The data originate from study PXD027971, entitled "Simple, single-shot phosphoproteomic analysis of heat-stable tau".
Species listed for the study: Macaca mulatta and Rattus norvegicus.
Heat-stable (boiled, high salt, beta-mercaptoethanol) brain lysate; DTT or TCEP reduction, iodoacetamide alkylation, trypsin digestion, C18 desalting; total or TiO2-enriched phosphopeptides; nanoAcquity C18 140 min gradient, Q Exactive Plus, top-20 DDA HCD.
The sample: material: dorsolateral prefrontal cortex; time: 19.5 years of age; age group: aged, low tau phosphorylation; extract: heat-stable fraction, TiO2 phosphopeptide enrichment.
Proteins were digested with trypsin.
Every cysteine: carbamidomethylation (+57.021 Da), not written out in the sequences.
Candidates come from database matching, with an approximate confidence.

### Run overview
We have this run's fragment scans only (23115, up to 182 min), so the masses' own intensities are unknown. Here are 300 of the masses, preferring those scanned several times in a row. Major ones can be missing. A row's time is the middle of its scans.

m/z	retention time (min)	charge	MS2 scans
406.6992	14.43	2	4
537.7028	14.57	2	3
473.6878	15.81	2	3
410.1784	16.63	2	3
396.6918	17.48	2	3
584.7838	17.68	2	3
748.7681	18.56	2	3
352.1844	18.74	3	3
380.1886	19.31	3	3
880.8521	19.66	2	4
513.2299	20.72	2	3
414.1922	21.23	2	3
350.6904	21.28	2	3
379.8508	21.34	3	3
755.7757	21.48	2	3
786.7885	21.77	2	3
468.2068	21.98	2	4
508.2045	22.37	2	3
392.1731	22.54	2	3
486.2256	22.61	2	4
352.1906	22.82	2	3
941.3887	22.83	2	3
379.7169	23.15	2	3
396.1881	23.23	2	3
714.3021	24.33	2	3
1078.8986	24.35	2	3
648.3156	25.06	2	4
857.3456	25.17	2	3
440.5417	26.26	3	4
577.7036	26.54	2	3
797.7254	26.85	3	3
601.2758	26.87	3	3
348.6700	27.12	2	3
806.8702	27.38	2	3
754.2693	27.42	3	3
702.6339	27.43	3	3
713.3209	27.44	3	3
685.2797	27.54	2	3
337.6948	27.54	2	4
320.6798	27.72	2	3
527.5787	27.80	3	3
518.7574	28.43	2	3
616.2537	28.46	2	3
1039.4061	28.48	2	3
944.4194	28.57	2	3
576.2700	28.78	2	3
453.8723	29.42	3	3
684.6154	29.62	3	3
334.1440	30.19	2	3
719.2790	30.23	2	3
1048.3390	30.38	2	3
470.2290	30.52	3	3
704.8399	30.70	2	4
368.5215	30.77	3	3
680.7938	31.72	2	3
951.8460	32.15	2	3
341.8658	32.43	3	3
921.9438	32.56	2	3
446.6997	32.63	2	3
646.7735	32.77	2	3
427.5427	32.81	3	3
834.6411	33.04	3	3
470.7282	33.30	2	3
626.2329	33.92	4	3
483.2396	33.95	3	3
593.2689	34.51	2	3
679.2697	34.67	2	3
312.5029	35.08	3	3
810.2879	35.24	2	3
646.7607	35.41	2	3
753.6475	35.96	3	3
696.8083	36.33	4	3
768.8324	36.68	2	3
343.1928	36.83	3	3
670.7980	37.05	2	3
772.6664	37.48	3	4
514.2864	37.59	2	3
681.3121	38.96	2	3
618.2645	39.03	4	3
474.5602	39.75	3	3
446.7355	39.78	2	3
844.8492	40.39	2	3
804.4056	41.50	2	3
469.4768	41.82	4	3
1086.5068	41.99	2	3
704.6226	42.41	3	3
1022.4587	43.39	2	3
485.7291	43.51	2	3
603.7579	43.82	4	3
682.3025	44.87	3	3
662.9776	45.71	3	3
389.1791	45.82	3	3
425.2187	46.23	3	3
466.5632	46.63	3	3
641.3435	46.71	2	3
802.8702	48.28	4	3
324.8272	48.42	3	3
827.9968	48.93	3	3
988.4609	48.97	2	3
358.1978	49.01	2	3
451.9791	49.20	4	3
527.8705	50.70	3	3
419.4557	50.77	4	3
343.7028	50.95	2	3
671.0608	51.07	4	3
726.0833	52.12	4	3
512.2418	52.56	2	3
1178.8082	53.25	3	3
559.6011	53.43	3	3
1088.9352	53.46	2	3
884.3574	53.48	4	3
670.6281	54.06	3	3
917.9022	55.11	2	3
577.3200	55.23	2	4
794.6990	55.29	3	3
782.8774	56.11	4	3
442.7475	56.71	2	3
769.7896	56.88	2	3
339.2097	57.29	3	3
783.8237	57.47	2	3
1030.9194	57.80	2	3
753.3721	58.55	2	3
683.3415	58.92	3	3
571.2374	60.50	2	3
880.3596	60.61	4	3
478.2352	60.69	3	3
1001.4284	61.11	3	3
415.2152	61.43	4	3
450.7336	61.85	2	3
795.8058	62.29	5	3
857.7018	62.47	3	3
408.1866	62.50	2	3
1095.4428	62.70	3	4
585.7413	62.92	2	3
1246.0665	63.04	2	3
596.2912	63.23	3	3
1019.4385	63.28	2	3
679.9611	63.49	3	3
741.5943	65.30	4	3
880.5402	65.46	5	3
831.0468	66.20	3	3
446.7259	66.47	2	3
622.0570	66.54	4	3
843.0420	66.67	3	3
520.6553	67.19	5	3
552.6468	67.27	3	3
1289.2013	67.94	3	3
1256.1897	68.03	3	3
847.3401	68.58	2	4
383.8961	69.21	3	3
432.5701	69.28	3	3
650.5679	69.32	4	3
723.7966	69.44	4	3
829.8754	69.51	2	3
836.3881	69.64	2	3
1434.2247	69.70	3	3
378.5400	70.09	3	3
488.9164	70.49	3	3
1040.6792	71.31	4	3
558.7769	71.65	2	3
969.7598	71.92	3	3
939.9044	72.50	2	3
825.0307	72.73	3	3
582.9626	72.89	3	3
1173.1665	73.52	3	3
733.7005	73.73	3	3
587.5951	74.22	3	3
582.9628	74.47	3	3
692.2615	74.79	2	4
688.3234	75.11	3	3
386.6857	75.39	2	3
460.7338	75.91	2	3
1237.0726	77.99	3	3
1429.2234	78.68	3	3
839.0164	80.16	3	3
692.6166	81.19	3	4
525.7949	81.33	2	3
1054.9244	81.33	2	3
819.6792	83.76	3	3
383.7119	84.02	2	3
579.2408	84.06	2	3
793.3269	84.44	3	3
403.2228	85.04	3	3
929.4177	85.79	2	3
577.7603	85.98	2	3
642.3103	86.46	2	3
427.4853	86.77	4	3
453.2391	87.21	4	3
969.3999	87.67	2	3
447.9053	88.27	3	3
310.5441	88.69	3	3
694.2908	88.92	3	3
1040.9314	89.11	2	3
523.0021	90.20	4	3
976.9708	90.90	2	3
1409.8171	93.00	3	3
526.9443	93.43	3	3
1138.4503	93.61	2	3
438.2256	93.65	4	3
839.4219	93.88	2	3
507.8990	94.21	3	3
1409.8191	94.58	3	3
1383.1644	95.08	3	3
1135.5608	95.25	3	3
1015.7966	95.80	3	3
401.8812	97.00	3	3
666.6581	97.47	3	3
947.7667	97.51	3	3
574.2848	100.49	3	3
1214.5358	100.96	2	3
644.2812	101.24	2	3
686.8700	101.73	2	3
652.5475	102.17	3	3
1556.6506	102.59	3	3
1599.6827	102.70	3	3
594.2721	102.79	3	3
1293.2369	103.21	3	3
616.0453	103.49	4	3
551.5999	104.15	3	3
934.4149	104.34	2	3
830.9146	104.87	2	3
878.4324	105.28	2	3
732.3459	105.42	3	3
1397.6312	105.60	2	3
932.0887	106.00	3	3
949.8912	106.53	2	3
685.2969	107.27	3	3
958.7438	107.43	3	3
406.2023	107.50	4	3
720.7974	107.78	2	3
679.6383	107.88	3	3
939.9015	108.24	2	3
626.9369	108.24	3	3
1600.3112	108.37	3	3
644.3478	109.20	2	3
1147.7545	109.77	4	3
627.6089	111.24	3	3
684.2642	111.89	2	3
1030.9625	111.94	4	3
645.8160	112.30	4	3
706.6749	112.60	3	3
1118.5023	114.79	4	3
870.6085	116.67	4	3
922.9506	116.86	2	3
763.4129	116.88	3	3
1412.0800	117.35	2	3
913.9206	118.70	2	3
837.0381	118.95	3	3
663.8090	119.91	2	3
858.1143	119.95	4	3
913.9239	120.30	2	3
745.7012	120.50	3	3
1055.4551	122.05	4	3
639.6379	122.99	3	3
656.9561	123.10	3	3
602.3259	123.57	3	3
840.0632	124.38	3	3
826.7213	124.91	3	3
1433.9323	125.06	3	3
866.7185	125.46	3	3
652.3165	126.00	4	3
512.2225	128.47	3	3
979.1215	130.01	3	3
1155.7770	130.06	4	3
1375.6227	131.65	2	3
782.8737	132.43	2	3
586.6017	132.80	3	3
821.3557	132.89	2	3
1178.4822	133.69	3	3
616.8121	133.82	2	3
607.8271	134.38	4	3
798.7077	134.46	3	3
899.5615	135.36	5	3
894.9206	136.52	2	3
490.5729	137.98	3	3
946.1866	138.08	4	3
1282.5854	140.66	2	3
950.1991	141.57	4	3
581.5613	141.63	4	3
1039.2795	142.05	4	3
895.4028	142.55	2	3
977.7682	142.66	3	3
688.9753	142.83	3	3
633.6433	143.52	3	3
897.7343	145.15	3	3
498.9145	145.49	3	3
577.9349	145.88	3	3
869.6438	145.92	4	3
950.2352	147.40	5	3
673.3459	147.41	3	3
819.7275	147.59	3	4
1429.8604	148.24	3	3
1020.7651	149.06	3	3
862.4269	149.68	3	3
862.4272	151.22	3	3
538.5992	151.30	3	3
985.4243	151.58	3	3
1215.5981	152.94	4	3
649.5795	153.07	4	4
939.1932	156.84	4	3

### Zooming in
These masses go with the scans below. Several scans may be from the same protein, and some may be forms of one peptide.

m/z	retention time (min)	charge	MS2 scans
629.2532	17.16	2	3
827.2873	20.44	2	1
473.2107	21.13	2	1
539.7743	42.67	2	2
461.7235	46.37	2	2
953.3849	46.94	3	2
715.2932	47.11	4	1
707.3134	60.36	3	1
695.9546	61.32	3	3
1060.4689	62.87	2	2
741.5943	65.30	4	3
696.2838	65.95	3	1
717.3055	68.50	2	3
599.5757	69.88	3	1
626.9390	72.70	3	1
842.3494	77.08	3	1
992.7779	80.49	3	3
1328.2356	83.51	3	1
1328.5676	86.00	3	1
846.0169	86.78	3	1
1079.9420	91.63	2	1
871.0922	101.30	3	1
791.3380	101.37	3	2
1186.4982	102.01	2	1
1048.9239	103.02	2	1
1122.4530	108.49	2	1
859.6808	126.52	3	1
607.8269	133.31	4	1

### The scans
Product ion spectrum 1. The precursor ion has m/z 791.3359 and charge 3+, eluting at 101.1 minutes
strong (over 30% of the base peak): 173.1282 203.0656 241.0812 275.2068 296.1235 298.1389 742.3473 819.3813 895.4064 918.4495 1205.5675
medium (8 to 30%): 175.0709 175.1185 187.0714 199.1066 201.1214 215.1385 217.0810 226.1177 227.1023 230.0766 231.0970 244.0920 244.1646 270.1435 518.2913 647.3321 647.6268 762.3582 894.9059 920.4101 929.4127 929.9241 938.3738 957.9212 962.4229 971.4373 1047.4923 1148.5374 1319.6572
Possible sequences:
#1 DSLTS(ph)PEDELGTEVGDEAGDKK (fairly high)
Source protein: Family with sequence similarity 171 member A2 (FAM171A2, A0A1D5QCN3)
Fragment annotation:
275.2068 y2
518.2913 y5
647.3321 y6
762.3582 y7
819.3813 y8
918.4495 y9
1047.4923 y10
1148.5374 y11
1205.5675 y12
894.9059 y17^2
203.0656 b2
929.4127 y18-98^2
298.1389 b3-18
175.0709 a2
173.1282 SL-28 internal
199.1066 PE-28 internal
201.1214 SL internal
215.1385 LT internal
227.1023 PE internal
231.0970 TE internal
244.0920 AGD internal
895.4064 y17^2 isotope

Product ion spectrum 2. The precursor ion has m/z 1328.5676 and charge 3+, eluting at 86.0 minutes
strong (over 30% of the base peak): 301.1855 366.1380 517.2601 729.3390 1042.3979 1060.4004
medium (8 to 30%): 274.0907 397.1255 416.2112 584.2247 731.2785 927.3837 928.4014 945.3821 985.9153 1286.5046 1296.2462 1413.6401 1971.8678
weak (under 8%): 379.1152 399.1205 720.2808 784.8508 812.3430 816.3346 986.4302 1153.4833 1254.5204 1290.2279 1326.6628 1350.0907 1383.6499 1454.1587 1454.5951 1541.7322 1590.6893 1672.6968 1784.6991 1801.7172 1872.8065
Possible sequences:
#1 EDEKGGDVDDPENQNS(ph)ALVDTDASGGLTKESPDTN(deam)GPK as its M+1 isotope (low)
Source protein: A kinase-anchoring proteins AKAP-5 and AKAP-12 calmodulin (CaM)-binding domain-containing protein (EGK_15252, G7MQ44), if the peptide is right
Fragment annotation:
301.1855 y3
416.2112 y4
517.2601 y5
729.3390 y7
1413.6401 y27^2
731.2785 b7
945.3821 b9
1060.4004 b10
1286.5046 b12
928.4014 y9-17
1326.6628 y13-18
1383.6499 y14-18
1541.7322 y16-18
812.3430 b8-18
927.3837 b9-18
1042.3979 b10-18

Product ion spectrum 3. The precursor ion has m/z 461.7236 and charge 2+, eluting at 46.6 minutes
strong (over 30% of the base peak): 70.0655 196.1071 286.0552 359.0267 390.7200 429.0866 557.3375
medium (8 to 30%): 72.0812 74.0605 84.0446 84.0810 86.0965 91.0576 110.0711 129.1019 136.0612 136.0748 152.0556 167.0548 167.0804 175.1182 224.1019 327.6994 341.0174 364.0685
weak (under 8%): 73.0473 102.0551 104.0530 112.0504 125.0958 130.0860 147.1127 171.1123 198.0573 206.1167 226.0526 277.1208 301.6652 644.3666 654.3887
Possible sequences:
#1 TS(ph)PPVSVR (medium)
#2 T(ph)SPPVSVR (very low)
The doubt is over which residue is modified.
Source protein: Syntaphilin (EGK_02574, G7N2Q8)
Fragment annotation (best match):
175.1182 y1
557.3375 y5
654.3887 y6
327.6994 y6^2
74.0605 a1
70.0655 Imm-P
72.0812 Imm-V

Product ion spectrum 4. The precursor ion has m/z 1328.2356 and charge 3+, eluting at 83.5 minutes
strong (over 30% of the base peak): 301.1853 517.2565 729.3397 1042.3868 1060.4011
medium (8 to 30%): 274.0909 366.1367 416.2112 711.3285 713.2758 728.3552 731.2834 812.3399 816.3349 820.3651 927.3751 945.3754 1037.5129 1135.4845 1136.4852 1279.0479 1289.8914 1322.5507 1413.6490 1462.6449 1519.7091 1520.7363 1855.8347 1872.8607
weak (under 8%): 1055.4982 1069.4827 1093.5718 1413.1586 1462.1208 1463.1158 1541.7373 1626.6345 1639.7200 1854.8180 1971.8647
Possible sequences:
#1 EDEKGGDVDDPENQNSALVDT(ph)DASGGLTKESPDTN(deam)GPK (low)
Source protein: A kinase-anchoring proteins AKAP-5 and AKAP-12 calmodulin (CaM)-binding domain-containing protein (EGK_15252, G7MQ44), if the peptide is right
Fragment annotation:
301.1853 y3
416.2112 y4
517.2565 y5
729.3397 y7
1462.1208 y28^2
731.2834 b7
945.3754 b9
1060.4011 b10
711.3285 y7-18
1055.4982 y10-18
1541.7373 y16-18
1872.8607 y19-98
1413.1586 y28-98^2
713.2758 b7-18
812.3399 b8-18
927.3751 b9-18
1042.3868 b10-18
1322.5507 parent-17^3

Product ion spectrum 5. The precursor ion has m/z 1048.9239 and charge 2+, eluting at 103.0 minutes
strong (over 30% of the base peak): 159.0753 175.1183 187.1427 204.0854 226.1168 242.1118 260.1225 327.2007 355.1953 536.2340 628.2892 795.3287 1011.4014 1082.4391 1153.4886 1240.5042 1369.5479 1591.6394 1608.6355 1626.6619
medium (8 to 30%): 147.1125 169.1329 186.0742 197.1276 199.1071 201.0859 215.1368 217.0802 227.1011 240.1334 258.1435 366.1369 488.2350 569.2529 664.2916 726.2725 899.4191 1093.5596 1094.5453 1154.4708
Possible sequences:
#1 SATLS(ph)STESAASEMQEEMK (low)
#2 SATLSS(ph)TESAASEMQEEMK (low)
The doubt is over which residue is modified.
Source protein: A kinase-anchoring proteins AKAP-5 and AKAP-12 calmodulin (CaM)-binding domain-containing protein (EGK_15252, G7MQ44)
Fragment annotation (best match):
147.1125 y1
536.2340 y4
664.2916 y5
795.3287 y6
1011.4014 y8
1082.4391 y9
1153.4886 y10
1240.5042 y11
1369.5479 y12
159.0753 b2
260.1225 b3
1626.6619 y15-98
242.1118 b3-18
355.1953 b4-18
187.1427 TL-28 internal
197.1276 TL-18 internal
215.1368 TL internal
217.0802 ES internal

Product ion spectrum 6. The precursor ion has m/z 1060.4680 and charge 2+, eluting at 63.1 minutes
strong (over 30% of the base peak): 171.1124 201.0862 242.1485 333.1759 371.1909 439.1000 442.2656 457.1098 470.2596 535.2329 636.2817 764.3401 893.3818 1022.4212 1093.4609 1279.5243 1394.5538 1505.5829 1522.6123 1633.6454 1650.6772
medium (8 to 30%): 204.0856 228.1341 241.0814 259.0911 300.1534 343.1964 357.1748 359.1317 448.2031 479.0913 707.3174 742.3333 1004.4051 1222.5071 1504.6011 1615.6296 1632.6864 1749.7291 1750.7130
Possible sequences:
#1 GLAEVQQDGEAEEGATSDGEK (high)
Source protein: A kinase-anchoring proteins AKAP-5 and AKAP-12 calmodulin (CaM)-binding domain-containing protein (EGK_15252, G7MQ44)
Fragment annotation:
333.1759 y3
448.2031 y4
535.2329 y5
636.2817 y6
707.3174 y7
764.3401 y8
893.3818 y9
1022.4212 y10
1093.4609 y11
1222.5071 y12
1279.5243 y13
1394.5538 y14
1522.6123 y15
1650.6772 y16
1749.7291 y17
171.1124 b2
242.1485 b3
371.1909 b4
470.2596 b5
1004.4051 y10-18
1504.6011 y15-18
1505.5829 y15-17
1633.6454 y16-17
343.1964 a4
442.2656 a5
201.0862 AE internal
228.1341 VQ internal
241.0814 EE-18 internal
259.0911 EE internal
300.1534 AEV internal
357.1748 EVQ internal

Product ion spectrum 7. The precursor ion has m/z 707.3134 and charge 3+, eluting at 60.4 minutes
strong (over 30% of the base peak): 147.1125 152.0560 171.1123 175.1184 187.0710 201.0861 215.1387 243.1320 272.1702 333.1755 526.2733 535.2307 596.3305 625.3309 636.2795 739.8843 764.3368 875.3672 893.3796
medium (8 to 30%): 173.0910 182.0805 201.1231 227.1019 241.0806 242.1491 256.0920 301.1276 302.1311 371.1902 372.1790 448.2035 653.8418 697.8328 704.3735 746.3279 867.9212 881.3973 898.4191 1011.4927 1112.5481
Same neutral mass as scan 6, at another charge, but 3 min earlier. Recurring here: scan 6's b3, b4, y3, y4, y5, y6, y8 and y9.
Possible sequences:
#1 GLAEVQQDGEAEEGATSDGEK (high)
Source protein: A kinase-anchoring proteins AKAP-5 and AKAP-12 calmodulin (CaM)-binding domain-containing protein (EGK_15252, G7MQ44)
Fragment annotation:
147.1125 y1
333.1755 y3
448.2035 y4
535.2307 y5
636.2795 y6
764.3368 y8
893.3796 y9
875.3672 y17^2
171.1123 b2
242.1491 b3
371.1902 b4
898.4191 b9
746.3279 y8-18
881.3973 b9-17
173.0910 AT internal
187.0710 GE internal
201.0861 AE internal

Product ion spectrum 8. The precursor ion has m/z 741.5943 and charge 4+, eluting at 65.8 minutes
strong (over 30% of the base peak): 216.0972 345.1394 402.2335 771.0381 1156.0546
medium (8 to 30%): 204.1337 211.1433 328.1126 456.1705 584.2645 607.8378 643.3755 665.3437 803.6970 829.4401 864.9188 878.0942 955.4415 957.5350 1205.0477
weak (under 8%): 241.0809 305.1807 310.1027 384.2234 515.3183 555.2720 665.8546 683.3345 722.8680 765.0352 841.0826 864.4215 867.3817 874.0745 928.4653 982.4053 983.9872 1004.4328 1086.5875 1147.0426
Possible sequences: unidentified

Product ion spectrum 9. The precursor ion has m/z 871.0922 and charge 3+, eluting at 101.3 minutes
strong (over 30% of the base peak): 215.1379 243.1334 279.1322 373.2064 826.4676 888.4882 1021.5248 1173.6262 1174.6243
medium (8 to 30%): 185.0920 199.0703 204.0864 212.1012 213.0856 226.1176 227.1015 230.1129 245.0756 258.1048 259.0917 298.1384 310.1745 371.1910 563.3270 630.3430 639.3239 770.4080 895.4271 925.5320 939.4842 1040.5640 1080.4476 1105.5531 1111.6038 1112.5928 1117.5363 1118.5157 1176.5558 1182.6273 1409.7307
Possible sequences:
#1 LEQTPVRDPS(ph)PEAADVPVLGSPEK (high)
Source protein: Protein CASC3 (CASC3, A0A1D5QGZ6)
Fragment annotation:
373.2064 y3
630.3430 y6
826.4676 y8
925.5320 y9
1040.5640 y10
1111.6038 y11
1182.6273 y12
243.1334 b2
371.1910 b3
939.4842 b8
1021.5248 y20-98^2
1176.5558 y22-17^2
1105.5531 b10-98
215.1379 a2
185.0920 SP internal
212.1012 QT-18 internal
213.0856 DP internal
227.1015 PE internal
230.1129 QT internal
298.1384 PEA internal

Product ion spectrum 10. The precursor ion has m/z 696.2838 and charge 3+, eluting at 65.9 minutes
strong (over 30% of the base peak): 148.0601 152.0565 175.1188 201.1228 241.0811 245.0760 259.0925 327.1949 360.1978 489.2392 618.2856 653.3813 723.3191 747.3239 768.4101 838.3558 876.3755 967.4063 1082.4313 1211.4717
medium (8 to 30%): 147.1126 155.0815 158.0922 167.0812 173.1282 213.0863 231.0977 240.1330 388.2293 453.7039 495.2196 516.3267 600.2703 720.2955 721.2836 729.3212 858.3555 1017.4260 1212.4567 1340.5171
Possible sequences:
#1 DLIHDQ(deam)DEDEEEEEGQR (fairly high)
Source protein: NSFL1 cofactor p47 (NSFL1C, F6XMH7)
Fragment annotation:
175.1188 y1
360.1978 y3
489.2392 y4
618.2856 y5
747.3239 y6
876.3755 y7
240.1330 b4^2
723.3191 b6
838.3558 b7
967.4063 b8
1082.4313 b9
1211.4717 b10
1340.5171 b11
158.0922 y1-17
600.2703 y5-18
729.3212 y6-18
858.3555 y7-18
201.1228 a2
231.0977 EE-28 internal
241.0811 EE-18 internal
245.0760 DQ(deam) internal
259.0925 EE internal
495.2196 IHDQ(deam) internal

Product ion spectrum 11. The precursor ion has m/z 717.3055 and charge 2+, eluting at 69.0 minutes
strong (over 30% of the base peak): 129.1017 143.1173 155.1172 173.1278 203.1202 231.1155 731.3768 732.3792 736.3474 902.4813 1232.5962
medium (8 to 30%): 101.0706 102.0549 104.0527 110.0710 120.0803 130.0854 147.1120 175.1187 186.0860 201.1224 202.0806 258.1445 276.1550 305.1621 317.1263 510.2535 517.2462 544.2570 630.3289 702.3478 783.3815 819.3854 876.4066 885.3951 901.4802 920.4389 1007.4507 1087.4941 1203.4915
Possible sequences:
#1 VMGQTT(ph)PESFEK (fairly high)
Source protein: A kinase-anchoring proteins AKAP-5 and AKAP-12 calmodulin (CaM)-binding domain-containing protein (EGK_15252, G7MQ44)
Fragment annotation:
147.1120 y1
276.1550 y2
510.2535 y4
736.3474 y6
1203.4915 y10
231.1155 b2
517.2462 b5
129.1017 y1-18
130.0854 y1-17
258.1445 y2-18
819.3854 y7-98
920.4389 y8-98
203.1202 a2
317.1263 MGQ internal
101.0706 Imm-Q
102.0549 Imm-E
104.0527 Imm-M
120.0803 Imm-F

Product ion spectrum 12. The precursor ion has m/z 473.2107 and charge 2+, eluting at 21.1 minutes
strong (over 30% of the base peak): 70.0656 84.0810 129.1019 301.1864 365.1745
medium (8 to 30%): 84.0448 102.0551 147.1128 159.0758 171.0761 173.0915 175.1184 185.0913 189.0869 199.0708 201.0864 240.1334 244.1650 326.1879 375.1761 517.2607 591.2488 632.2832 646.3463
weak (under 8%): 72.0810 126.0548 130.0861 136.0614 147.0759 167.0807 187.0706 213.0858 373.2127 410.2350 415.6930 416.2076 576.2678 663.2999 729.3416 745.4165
Possible sequences:
#1 ESPDTN(deam)GPK (high)
Source protein: A kinase-anchoring proteins AKAP-5 and AKAP-12 calmodulin (CaM)-binding domain-containing protein (EGK_15252, G7MQ44)
Fragment annotation:
147.1128 y1
244.1650 y2
301.1864 y3
416.2076 y4
517.2607 y5
632.2832 y6
729.3416 y7
365.1745 y7^2
129.1019 y1-18
130.0861 y1-17
199.0708 b2-18
102.0551 a1
189.0869 a2
167.0807 SP-18 internal
185.0913 SP internal
213.0858 PD internal
70.0656 Imm-P
84.0448 Imm-E-18
84.0810 Imm-K-17

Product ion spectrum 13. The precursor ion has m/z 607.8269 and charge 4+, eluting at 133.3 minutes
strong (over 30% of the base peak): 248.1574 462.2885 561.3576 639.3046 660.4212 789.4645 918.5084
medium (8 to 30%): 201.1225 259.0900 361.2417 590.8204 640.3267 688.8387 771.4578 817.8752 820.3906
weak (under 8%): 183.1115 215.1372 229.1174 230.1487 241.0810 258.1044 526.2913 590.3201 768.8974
Possible sequences: no peptide assigned

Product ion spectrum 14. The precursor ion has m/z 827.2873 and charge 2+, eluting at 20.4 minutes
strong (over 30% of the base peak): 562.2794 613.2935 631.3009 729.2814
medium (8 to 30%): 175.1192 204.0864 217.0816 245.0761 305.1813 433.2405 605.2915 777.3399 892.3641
Possible sequences:
#1 DEDDDDGDGDGDGATGK (fairly high)
Source protein: Methionine aminopeptidase 2 (METAP2, H9Z4P2)
Fragment annotation:
305.1813 y3
433.2405 y5
605.2915 y7
777.3399 y9
892.3641 y10
245.0761 b2
217.0816 a2

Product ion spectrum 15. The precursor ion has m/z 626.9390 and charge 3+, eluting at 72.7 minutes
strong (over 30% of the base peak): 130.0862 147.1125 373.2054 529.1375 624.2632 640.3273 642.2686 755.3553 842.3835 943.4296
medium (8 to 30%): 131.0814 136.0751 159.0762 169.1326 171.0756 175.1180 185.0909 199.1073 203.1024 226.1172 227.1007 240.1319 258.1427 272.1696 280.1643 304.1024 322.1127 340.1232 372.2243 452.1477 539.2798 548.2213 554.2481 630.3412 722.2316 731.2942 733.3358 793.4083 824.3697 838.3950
Possible sequences:
#1 SAES(ph)PTSPVTSDTGSTFK (low)
#2 SAESPTS(ph)PVTSDTGSTFK (very low)
#3 SAESPT(ph)SPVTSDTGSTFK (very low)
The doubt is over which residue is modified.
Source protein: A kinase-anchoring proteins AKAP-5 and AKAP-12 calmodulin (CaM)-binding domain-containing protein (EGK_15252, G7MQ44)
Fragment annotation (best match):
147.1125 y1
539.2798 y5
640.3273 y6
755.3553 y7
842.3835 y8
943.4296 y9
159.0762 b2
130.0862 y1-17
824.3697 y8-18
642.2686 b7-98
722.2316 b7-18
838.3950 b9-98
131.0814 a2
185.0909 SP internal
199.1073 PT internal

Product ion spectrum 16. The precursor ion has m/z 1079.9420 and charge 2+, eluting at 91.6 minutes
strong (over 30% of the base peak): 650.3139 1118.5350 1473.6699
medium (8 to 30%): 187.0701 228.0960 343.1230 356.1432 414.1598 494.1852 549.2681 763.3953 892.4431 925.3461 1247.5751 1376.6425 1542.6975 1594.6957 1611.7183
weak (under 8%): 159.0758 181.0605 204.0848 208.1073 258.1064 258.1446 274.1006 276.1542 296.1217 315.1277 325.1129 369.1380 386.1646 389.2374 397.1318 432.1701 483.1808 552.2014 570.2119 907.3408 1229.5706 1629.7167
Possible sequences:
#1 GESSASS(ph)PEEPEEITCLEK (fairly high)
#2 GESSAS(ph)SPEEPEEITCLEK (very low)
The doubt is over which residue is modified.
Source protein: A kinase-anchoring proteins AKAP-5 and AKAP-12 calmodulin (CaM)-binding domain-containing protein (EGK_15252, G7MQ44)
Fragment annotation (best match):
276.1542 y2
389.2374 y3
549.2681 y4
650.3139 y5
763.3953 y6
892.4431 y7
1118.5350 y9
1247.5751 y10
1473.6699 y12
187.0701 b2
274.1006 b3
432.1701 b5
258.1446 y2-18
1229.5706 y10-18
1542.6975 y13-98
1629.7167 y14-98
343.1230 b4-18
414.1598 b5-18
159.0758 a2
356.1432 PEE internal

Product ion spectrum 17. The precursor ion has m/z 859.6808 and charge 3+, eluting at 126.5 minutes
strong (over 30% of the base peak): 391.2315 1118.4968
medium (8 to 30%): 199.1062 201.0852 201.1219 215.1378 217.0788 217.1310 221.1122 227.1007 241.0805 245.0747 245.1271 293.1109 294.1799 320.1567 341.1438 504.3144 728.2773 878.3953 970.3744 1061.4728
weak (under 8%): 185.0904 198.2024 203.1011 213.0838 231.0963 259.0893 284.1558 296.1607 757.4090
Possible sequences:
#1 YGVYEDENYEVGS(ph)DDEEIPFK (fairly high)
Source protein: RING finger protein 113A (RNF113A, F6V216)
Fragment annotation:
294.1799 y2
391.2315 y3
504.3144 y4
320.1567 b3
970.3744 b8
1061.4728 y9-98
1118.4968 y10-98
217.0788 ED-28 internal
217.1310 PF-28 internal
231.0963 EE-28 internal
241.0805 EE-18 internal
245.0747 ED internal
245.1271 PF internal
259.0893 EE internal
293.1109 YE internal

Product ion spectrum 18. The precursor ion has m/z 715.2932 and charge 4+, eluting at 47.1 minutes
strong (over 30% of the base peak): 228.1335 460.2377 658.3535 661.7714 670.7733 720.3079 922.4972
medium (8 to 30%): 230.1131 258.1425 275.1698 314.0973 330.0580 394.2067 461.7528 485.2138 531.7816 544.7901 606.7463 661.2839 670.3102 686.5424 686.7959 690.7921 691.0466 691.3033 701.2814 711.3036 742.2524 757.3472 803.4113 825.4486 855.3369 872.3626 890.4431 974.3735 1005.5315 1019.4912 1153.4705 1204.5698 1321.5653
Possible sequences:
#1 RGGGDEESGEHTQVPADS(ph)PDSHEEQK (fairly high)
Source protein: A kinase-anchoring proteins AKAP-5 and AKAP-12 calmodulin (CaM)-binding domain-containing protein (EGK_15252, G7MQ44)
Fragment annotation:
275.1698 y2
670.3102 y5
757.3472 y6
872.3626 y7
485.2138 y8^2
701.2814 b7
974.3735 b10
606.7463 b12^2
670.7733 b13^2
720.3079 b14^2
258.1425 y2-17
855.3369 y7-17
1153.4705 y10-98
1321.5653 y12-98
661.2839 y12-98^2
661.7714 b13-18^2
711.3036 b14-18^2
690.7921 parent-98^4
228.1335 QV internal
230.1131 TQ internal
691.0466 parent-98^4 isotope
691.3033 parent-98^4 2nd isotope

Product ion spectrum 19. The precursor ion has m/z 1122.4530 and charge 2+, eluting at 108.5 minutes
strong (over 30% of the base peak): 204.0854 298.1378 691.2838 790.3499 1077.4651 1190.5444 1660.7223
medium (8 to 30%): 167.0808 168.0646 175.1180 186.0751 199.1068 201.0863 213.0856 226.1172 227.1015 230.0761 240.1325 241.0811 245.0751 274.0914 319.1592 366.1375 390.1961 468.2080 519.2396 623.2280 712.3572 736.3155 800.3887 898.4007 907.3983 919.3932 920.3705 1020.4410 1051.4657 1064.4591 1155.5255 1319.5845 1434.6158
Relative to scan 1, this peptide measures about 128.09 Da lighter. Moved by the same mass: that scan's y5 to 390.1961 (y4 here), y6 to 519.2396 (y5 here), y8 to 691.2838 (y7 here), y9 to 790.3499 (y8 here), y10 to 919.3932 (y9 here).
Possible sequences:
#1 DSLTS(ph)PEDELGTEVGDEAGDK (low)
#2 DS(ph)LTSPEDELGTEVGDEAGDK (very low)
#3 DSLT(ph)SPEDELGTEVGDEAGDK (very low)
The doubt is over which residue is modified.
Source protein: Family with sequence similarity 171 member A2 (FAM171A2, A0A1D5QCN3)
Fragment annotation (best match):
319.1592 y3
390.1961 y4
519.2396 y5
691.2838 y7
790.3499 y8
919.3932 y9
1020.4410 y10
1077.4651 y11
1190.5444 y12
1319.5845 y13
1434.6158 y14
1660.7223 y16
298.1378 b3-18
199.1068 PE-28 internal
201.0863 EA internal
227.1015 PE internal
245.0751 ED internal

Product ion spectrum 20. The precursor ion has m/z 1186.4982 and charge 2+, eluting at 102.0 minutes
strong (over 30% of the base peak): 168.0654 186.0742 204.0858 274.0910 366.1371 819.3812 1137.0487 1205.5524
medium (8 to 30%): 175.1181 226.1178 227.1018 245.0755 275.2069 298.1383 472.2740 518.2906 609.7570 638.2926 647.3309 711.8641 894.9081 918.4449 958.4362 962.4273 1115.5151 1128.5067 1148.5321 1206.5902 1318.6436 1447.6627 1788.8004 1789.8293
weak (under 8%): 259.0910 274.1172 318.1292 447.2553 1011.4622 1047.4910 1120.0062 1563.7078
Possible sequences:
#1 DSLTS(ph)PEDELGTEVGDEAGDKK (low)
#2 DS(ph)LTSPEDELGTEVGDEAGDKK (very low)
#3 DSLT(ph)SPEDELGTEVGDEAGDKK (very low)
The doubt is over which residue is modified.
Source protein: Family with sequence similarity 171 member A2 (FAM171A2, A0A1D5QCN3)
Fragment annotation (best match):
275.2069 y2
447.2553 y4
518.2906 y5
647.3309 y6
819.3812 y8
918.4449 y9
1047.4910 y10
1148.5321 y11
1205.5524 y12
1318.6436 y13
1447.6627 y14
1788.8004 y17
894.9081 y17^2
298.1383 b3-18

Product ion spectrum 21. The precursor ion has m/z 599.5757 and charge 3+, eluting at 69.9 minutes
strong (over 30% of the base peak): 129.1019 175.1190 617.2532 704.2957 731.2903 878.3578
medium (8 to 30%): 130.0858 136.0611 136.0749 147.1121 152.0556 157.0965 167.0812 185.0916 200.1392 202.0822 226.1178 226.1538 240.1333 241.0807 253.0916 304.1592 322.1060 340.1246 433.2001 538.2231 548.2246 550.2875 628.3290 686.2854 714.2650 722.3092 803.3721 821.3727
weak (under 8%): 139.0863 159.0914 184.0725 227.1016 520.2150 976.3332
Possible sequences:
#1 DHSPTPSVFNS(ph)DEER (high)
Source protein: Pre-mRNA 3'-end-processing factor FIP1 (Fip1l1, Q5U317, Rattus norvegicus)
Fragment annotation:
175.1190 y1
304.1592 y2
433.2001 y3
548.2246 y4
976.3332 y7
253.0916 b2
340.1246 b3
538.2231 b5
722.3092 b7
821.3727 b8
617.2532 y5-98
731.2903 y6-98
878.3578 y7-98
520.2150 b5-18
704.2957 b7-18
803.3721 b8-18
157.0965 SP-28 internal
167.0812 SP-18 internal
185.0916 SP internal

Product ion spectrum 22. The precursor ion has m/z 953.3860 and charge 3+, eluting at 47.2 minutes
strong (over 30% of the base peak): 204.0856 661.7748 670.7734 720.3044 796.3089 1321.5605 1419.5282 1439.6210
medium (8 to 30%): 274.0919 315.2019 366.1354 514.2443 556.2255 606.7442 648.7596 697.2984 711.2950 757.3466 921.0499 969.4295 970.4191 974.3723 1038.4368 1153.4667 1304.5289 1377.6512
Same neutral mass as scan 18, at another charge and at about the same time. Shared peaks include scan 18's b10, b12^2, b13^2, b14^2 and y6.
Possible sequences:
#1 RGGGDEESGEHTQVPADS(ph)PDSHEEQK (fairly high)
Source protein: A kinase-anchoring proteins AKAP-5 and AKAP-12 calmodulin (CaM)-binding domain-containing protein (EGK_15252, G7MQ44)
Fragment annotation:
757.3466 y6
969.4295 y8
1419.5282 y12
974.3723 b10
556.2255 b11^2
606.7442 b12^2
670.7734 b13^2
1439.6210 b14
720.3044 b14^2
1038.4368 y9-98
1153.4667 y10-98
1321.5605 y12-98
661.7748 b13-18^2
711.2950 b14-18^2

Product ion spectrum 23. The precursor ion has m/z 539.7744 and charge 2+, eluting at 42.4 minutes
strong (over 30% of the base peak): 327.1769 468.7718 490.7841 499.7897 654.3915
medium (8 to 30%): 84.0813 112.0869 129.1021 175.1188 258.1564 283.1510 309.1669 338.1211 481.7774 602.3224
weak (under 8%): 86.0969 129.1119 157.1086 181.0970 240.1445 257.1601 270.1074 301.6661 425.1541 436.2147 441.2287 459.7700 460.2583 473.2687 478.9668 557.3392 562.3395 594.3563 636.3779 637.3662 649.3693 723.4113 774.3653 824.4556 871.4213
Possible sequences:
#1 RTS(ph)PPVSVR (fairly high)
Source protein: Syntaphilin (EGK_02574, G7N2Q8)
Fragment annotation:
175.1188 y1
557.3392 y5
654.3915 y6
258.1564 b2
425.1541 b3
157.1086 y1-18
257.1601 y2-17
636.3779 y6-18
637.3662 y6-17
723.4113 y7-98
824.4556 y8-98
240.1445 b2-18
327.1769 b3-98
129.1119 a1
490.7841 parent-98^2
112.0869 Imm-R-17

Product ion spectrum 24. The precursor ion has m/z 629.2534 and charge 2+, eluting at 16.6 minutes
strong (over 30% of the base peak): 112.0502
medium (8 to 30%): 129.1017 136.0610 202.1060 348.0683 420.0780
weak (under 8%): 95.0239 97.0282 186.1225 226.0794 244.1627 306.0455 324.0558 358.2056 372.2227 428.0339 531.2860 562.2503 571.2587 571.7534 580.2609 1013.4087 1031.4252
Possible sequences:
#1 KGS(ph)SSDEEGGPK (very low)
#2 KGSS(ph)SDEEGGPK (very low)
#3 KGSSS(ph)DEEGGPK (very low)
The doubt is over which residue is modified.
Source protein: A kinase-anchoring proteins AKAP-5 and AKAP-12 calmodulin (CaM)-binding domain-containing protein (EGK_15252, G7MQ44)
Fragment annotation (best match):
244.1627 y2
358.2056 y4
186.1225 b2
129.1017 y1-18
1031.4252 y11-98
1013.4087 b11-98
580.2609 parent-98^2

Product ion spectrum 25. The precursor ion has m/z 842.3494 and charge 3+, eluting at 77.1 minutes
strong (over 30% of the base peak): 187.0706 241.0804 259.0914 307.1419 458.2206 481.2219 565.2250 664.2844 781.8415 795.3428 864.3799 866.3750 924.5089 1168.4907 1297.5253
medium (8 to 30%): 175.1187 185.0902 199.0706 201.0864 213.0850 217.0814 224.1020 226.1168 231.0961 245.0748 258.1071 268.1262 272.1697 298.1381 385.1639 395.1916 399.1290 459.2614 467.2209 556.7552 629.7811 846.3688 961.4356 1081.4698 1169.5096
Possible sequences:
#1 EQSHAEIS(ph)PPAESSQAMVEECK as its M+1 isotope (medium)
#2 EQS(ph)HAEISPPAESSQAMVEECK as its M+1 isotope (very low)
The doubt is over which residue is modified.
Source protein: A kinase-anchoring proteins AKAP-5 and AKAP-12 calmodulin (CaM)-binding domain-containing protein (EGK_15252, G7MQ44)
Fragment annotation (best match):
307.1419 y2
565.2250 y4
664.2844 y5
795.3428 y6
866.3750 y7
1081.4698 y9
1168.4907 y10
1297.5253 y11
781.8415 y14^2
258.1071 b2
241.0804 b2-17
864.3799 b8-98
961.4356 b9-98
481.2219 b9-98^2
629.7811 b12-98^2
199.0706 ES-18 internal
201.0864 AE internal
217.0814 ES internal
231.0961 EE-28 internal
259.0914 EE internal
298.1381 PAE internal
395.1916 PPAE internal

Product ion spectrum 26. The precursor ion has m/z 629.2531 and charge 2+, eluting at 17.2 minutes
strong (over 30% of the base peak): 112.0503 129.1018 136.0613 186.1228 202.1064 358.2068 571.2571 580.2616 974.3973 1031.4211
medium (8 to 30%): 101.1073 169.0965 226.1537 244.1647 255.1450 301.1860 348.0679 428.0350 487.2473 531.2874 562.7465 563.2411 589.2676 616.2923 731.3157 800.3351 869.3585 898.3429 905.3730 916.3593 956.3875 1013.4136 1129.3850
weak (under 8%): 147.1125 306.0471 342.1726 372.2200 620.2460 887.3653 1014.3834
Possible sequences:
#1 KGSSS(ph)DEEGGPK (low)
#2 KGS(ph)SSDEEGGPK (very low)
#3 KGSS(ph)SDEEGGPK (very low)
The doubt is over which residue is modified.
Source protein: A kinase-anchoring proteins AKAP-5 and AKAP-12 calmodulin (CaM)-binding domain-containing protein (EGK_15252, G7MQ44)
Fragment annotation (best match):
147.1125 y1
244.1647 y2
301.1860 y3
358.2068 y4
487.2473 y5
616.2923 y6
731.3157 y7
1129.3850 y11
186.1228 b2
129.1018 y1-18
226.1537 y2-18
800.3351 y8-98
887.3653 y9-98
974.3973 y10-98
1031.4211 y11-98
169.0965 b2-17
255.1450 b3-18
342.1726 b4-18
916.3593 b10-98
1013.4136 b11-98
101.1073 a1
580.2616 parent-98^2
620.2460 parent-18^2

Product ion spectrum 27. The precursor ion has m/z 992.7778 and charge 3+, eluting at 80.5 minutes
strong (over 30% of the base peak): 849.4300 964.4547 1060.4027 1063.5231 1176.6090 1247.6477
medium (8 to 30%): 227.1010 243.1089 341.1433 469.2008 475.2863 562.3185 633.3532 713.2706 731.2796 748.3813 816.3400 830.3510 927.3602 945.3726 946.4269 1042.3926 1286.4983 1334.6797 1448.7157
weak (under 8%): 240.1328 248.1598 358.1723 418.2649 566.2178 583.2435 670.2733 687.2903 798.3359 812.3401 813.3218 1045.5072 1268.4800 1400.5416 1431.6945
Possible sequences:
#1 EDEKGGDVDDPENQNSALVDTDASGGLTK (high)
Source protein: A kinase-anchoring proteins AKAP-5 and AKAP-12 calmodulin (CaM)-binding domain-containing protein (EGK_15252, G7MQ44)
Fragment annotation:
248.1598 y2
418.2649 y4
475.2863 y5
562.3185 y6
633.3532 y7
748.3813 y8
849.4300 y9
964.4547 y10
1063.5231 y11
1176.6090 y12
1247.6477 y13
1334.6797 y14
1448.7157 y15
731.2796 b7
830.3510 b8
945.3726 b9
1060.4027 b10
1286.4983 b12
1400.5416 b13
1045.5072 y11-18
1431.6945 y15-17
713.2706 b7-18
812.3401 b8-18
813.3218 b8-17
927.3602 b9-18
1042.3926 b10-18
1268.4800 b12-18
227.1010 PE internal
243.1089 NQ internal
341.1433 PEN internal
358.1723 KGGD internal
469.2008 PENQ internal
583.2435 PENQN internal
670.2733 PENQNS internal

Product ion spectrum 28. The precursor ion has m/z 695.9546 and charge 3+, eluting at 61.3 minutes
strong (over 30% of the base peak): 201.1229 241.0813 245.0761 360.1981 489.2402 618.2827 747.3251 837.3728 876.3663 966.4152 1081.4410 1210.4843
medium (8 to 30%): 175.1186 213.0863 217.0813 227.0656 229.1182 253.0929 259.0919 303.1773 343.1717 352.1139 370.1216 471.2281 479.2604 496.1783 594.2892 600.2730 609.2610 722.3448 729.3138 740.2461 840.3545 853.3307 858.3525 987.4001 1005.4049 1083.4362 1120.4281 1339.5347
Against scan 10, the neutral mass is about 0.99 Da lighter. Shared peaks include scan 10's y1, y3, y4, y5, y6 and y7. Moved by the same mass: scan 10's b6 to 722.3448, b7 to 837.3728, b8 to 966.4152, b9 to 1081.4410, b10 to 1210.4843.
Possible sequences:
#1 DLIHDQDEDEEEEEGQR (high)
Source protein: NSFL1 cofactor p47 (NSFL1C, F6XMH7)
Fragment annotation:
175.1186 y1
303.1773 y2
360.1981 y3
489.2402 y4
618.2827 y5
747.3251 y6
876.3663 y7
1005.4049 y8
1120.4281 y9
229.1182 b2
479.2604 b4
594.2892 b5
722.3448 b6
837.3728 b7
966.4152 b8
1081.4410 b9
1210.4843 b10
1339.5347 b11
343.1717 y3-17
471.2281 y4-18
600.2730 y5-18
729.3138 y6-18
858.3525 y7-18
987.4001 y8-18
201.1229 a2
217.0813 DE-28 internal
227.0656 DE-18 internal
241.0813 EE-18 internal
245.0761 DE internal
253.0929 HD internal
259.0919 EE internal
496.1783 HDQD internal

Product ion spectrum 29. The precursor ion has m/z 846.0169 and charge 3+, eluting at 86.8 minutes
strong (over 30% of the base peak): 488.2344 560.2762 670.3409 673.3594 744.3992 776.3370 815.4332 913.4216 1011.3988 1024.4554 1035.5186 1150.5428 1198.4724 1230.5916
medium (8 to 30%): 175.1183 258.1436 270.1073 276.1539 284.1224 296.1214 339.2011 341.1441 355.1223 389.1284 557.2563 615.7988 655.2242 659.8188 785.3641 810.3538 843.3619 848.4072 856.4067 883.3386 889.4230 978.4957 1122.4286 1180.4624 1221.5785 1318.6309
Possible sequences:
#1 LKETCVS(ph)GEDPTQGADLS(ph)PDEK (low)
#2 LKET(ph)CVSGEDPTQGADLS(ph)PDEK (very low)
#3 LKETCVSGEDPT(ph)QGADLS(ph)PDEK (very low)
The doubt is over which residue is modified.
Source protein: A kinase-anchoring proteins AKAP-5 and AKAP-12 calmodulin (CaM)-binding domain-containing protein (EGK_15252, G7MQ44)
Fragment annotation (best match):
276.1539 y2
488.2344 y4
655.2242 y5
883.3386 y7
1011.3988 y9
258.1436 y2-18
557.2563 y5-98
670.3409 y6-98
785.3641 y7-98
856.4067 y8-98
913.4216 y9-98
1122.4286 y10-17

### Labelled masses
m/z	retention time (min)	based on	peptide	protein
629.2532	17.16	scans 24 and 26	KGSSS(ph)DEEGGPK (site uncertain)	A kinase-anchoring proteins AKAP-5 and AKAP-12 calmodulin (CaM)-binding domain-containing protein (G7MQ44)
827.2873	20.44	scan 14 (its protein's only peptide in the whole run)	DEDDDDGDGDGDGATGK	METAP2 (rests on one peptide)
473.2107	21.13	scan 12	ESPDTN(deam)GPK	A kinase-anchoring proteins AKAP-5 and AKAP-12 calmodulin (CaM)-binding domain-containing protein (G7MQ44)
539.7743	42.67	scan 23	RTS(ph)PPVSVR	Syntaphilin (G7N2Q8)
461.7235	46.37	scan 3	TS(ph)PPVSVR (site uncertain)	Syntaphilin (G7N2Q8)
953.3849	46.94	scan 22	RGGGDEESGEHTQVPADS(ph)PDSHEEQK	A kinase-anchoring proteins AKAP-5 and AKAP-12 calmodulin (CaM)-binding domain-containing protein (G7MQ44)
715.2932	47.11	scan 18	RGGGDEESGEHTQVPADS(ph)PDSHEEQK	A kinase-anchoring proteins AKAP-5 and AKAP-12 calmodulin (CaM)-binding domain-containing protein (G7MQ44)
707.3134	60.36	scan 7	GLAEVQQDGEAEEGATSDGEK	A kinase-anchoring proteins AKAP-5 and AKAP-12 calmodulin (CaM)-binding domain-containing protein (G7MQ44)
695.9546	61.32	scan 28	DLIHDQDEDEEEEEGQR	NSFL1C
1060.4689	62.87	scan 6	GLAEVQQDGEAEEGATSDGEK	A kinase-anchoring proteins AKAP-5 and AKAP-12 calmodulin (CaM)-binding domain-containing protein (G7MQ44)
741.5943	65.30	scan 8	unassigned	-
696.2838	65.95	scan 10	DLIHDQ(deam)DEDEEEEEGQR	NSFL1C
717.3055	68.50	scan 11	VMGQTT(ph)PESFEK	A kinase-anchoring proteins AKAP-5 and AKAP-12 calmodulin (CaM)-binding domain-containing protein (G7MQ44)
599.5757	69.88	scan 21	DHSPTPSVFNS(ph)DEER	Fip1l1
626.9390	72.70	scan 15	SAES(ph)PTSPVTSDTGSTFK (site uncertain)	A kinase-anchoring proteins AKAP-5 and AKAP-12 calmodulin (CaM)-binding domain-containing protein (G7MQ44)
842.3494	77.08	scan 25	EQSHAEIS(ph)PPAESSQAMVEECK as its M+1 isotope (site uncertain)	A kinase-anchoring proteins AKAP-5 and AKAP-12 calmodulin (CaM)-binding domain-containing protein (G7MQ44)
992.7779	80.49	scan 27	EDEKGGDVDDPENQNSALVDTDASGGLTK	A kinase-anchoring proteins AKAP-5 and AKAP-12 calmodulin (CaM)-binding domain-containing protein (G7MQ44)
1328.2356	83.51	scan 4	EDEKGGDVDDPENQNSALVDT(ph)DASGGLTKESPDTN(deam)GPK (uncertain)	A kinase-anchoring proteins AKAP-5 and AKAP-12 calmodulin (CaM)-binding domain-containing protein (G7MQ44), if the peptide is right
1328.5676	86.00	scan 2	EDEKGGDVDDPENQNS(ph)ALVDTDASGGLTKESPDTN(deam)GPK as its M+1 isotope (uncertain)	A kinase-anchoring proteins AKAP-5 and AKAP-12 calmodulin (CaM)-binding domain-containing protein (G7MQ44), if the peptide is right
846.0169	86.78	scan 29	LKETCVS(ph)GEDPTQGADLS(ph)PDEK (site uncertain)	A kinase-anchoring proteins AKAP-5 and AKAP-12 calmodulin (CaM)-binding domain-containing protein (G7MQ44)
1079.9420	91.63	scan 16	GESSASS(ph)PEEPEEITCLEK (site uncertain)	A kinase-anchoring proteins AKAP-5 and AKAP-12 calmodulin (CaM)-binding domain-containing protein (G7MQ44)
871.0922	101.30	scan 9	LEQTPVRDPS(ph)PEAADVPVLGSPEK	CASC3
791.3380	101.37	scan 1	DSLTS(ph)PEDELGTEVGDEAGDKK	FAM171A2
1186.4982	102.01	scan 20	DSLTS(ph)PEDELGTEVGDEAGDKK (site uncertain)	FAM171A2
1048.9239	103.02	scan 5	SATLS(ph)STESAASEMQEEMK (site uncertain)	A kinase-anchoring proteins AKAP-5 and AKAP-12 calmodulin (CaM)-binding domain-containing protein (G7MQ44)
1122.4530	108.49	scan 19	DSLTS(ph)PEDELGTEVGDEAGDK (site uncertain)	FAM171A2
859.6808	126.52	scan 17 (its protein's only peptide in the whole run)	YGVYEDENYEVGS(ph)DDEEIPFK	RNF113A (rests on one peptide)
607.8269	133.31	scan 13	unassigned	-

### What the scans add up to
- Scans 1, 19 and 20: 2 peptides of Family with sequence similarity 171 member A2 (FAM171A2, A0A1D5QCN3). These scans cover residues 787-808 of its 825 residues.
- Scans 3 and 23: 2 peptides of Syntaphilin (EGK_02574, G7N2Q8). These scans cover residues 62-70 of its 538 residues.
- Scans 5, 6, 7, 11, 12, 15, 16, 18, 22, 24, 25, 26, 27 and 29: 11 peptides of A kinase-anchoring proteins AKAP-5 and AKAP-12 calmodulin (CaM)-binding domain-containing protein (EGK_15252, G7MQ44). These scans cover residues 192-213, 227-244, 412-433, 483-548, 586-604, 640-651, 1057-1068 and 1644-1681 of its 1729 residues. Scans 2 and 4 may belong here too.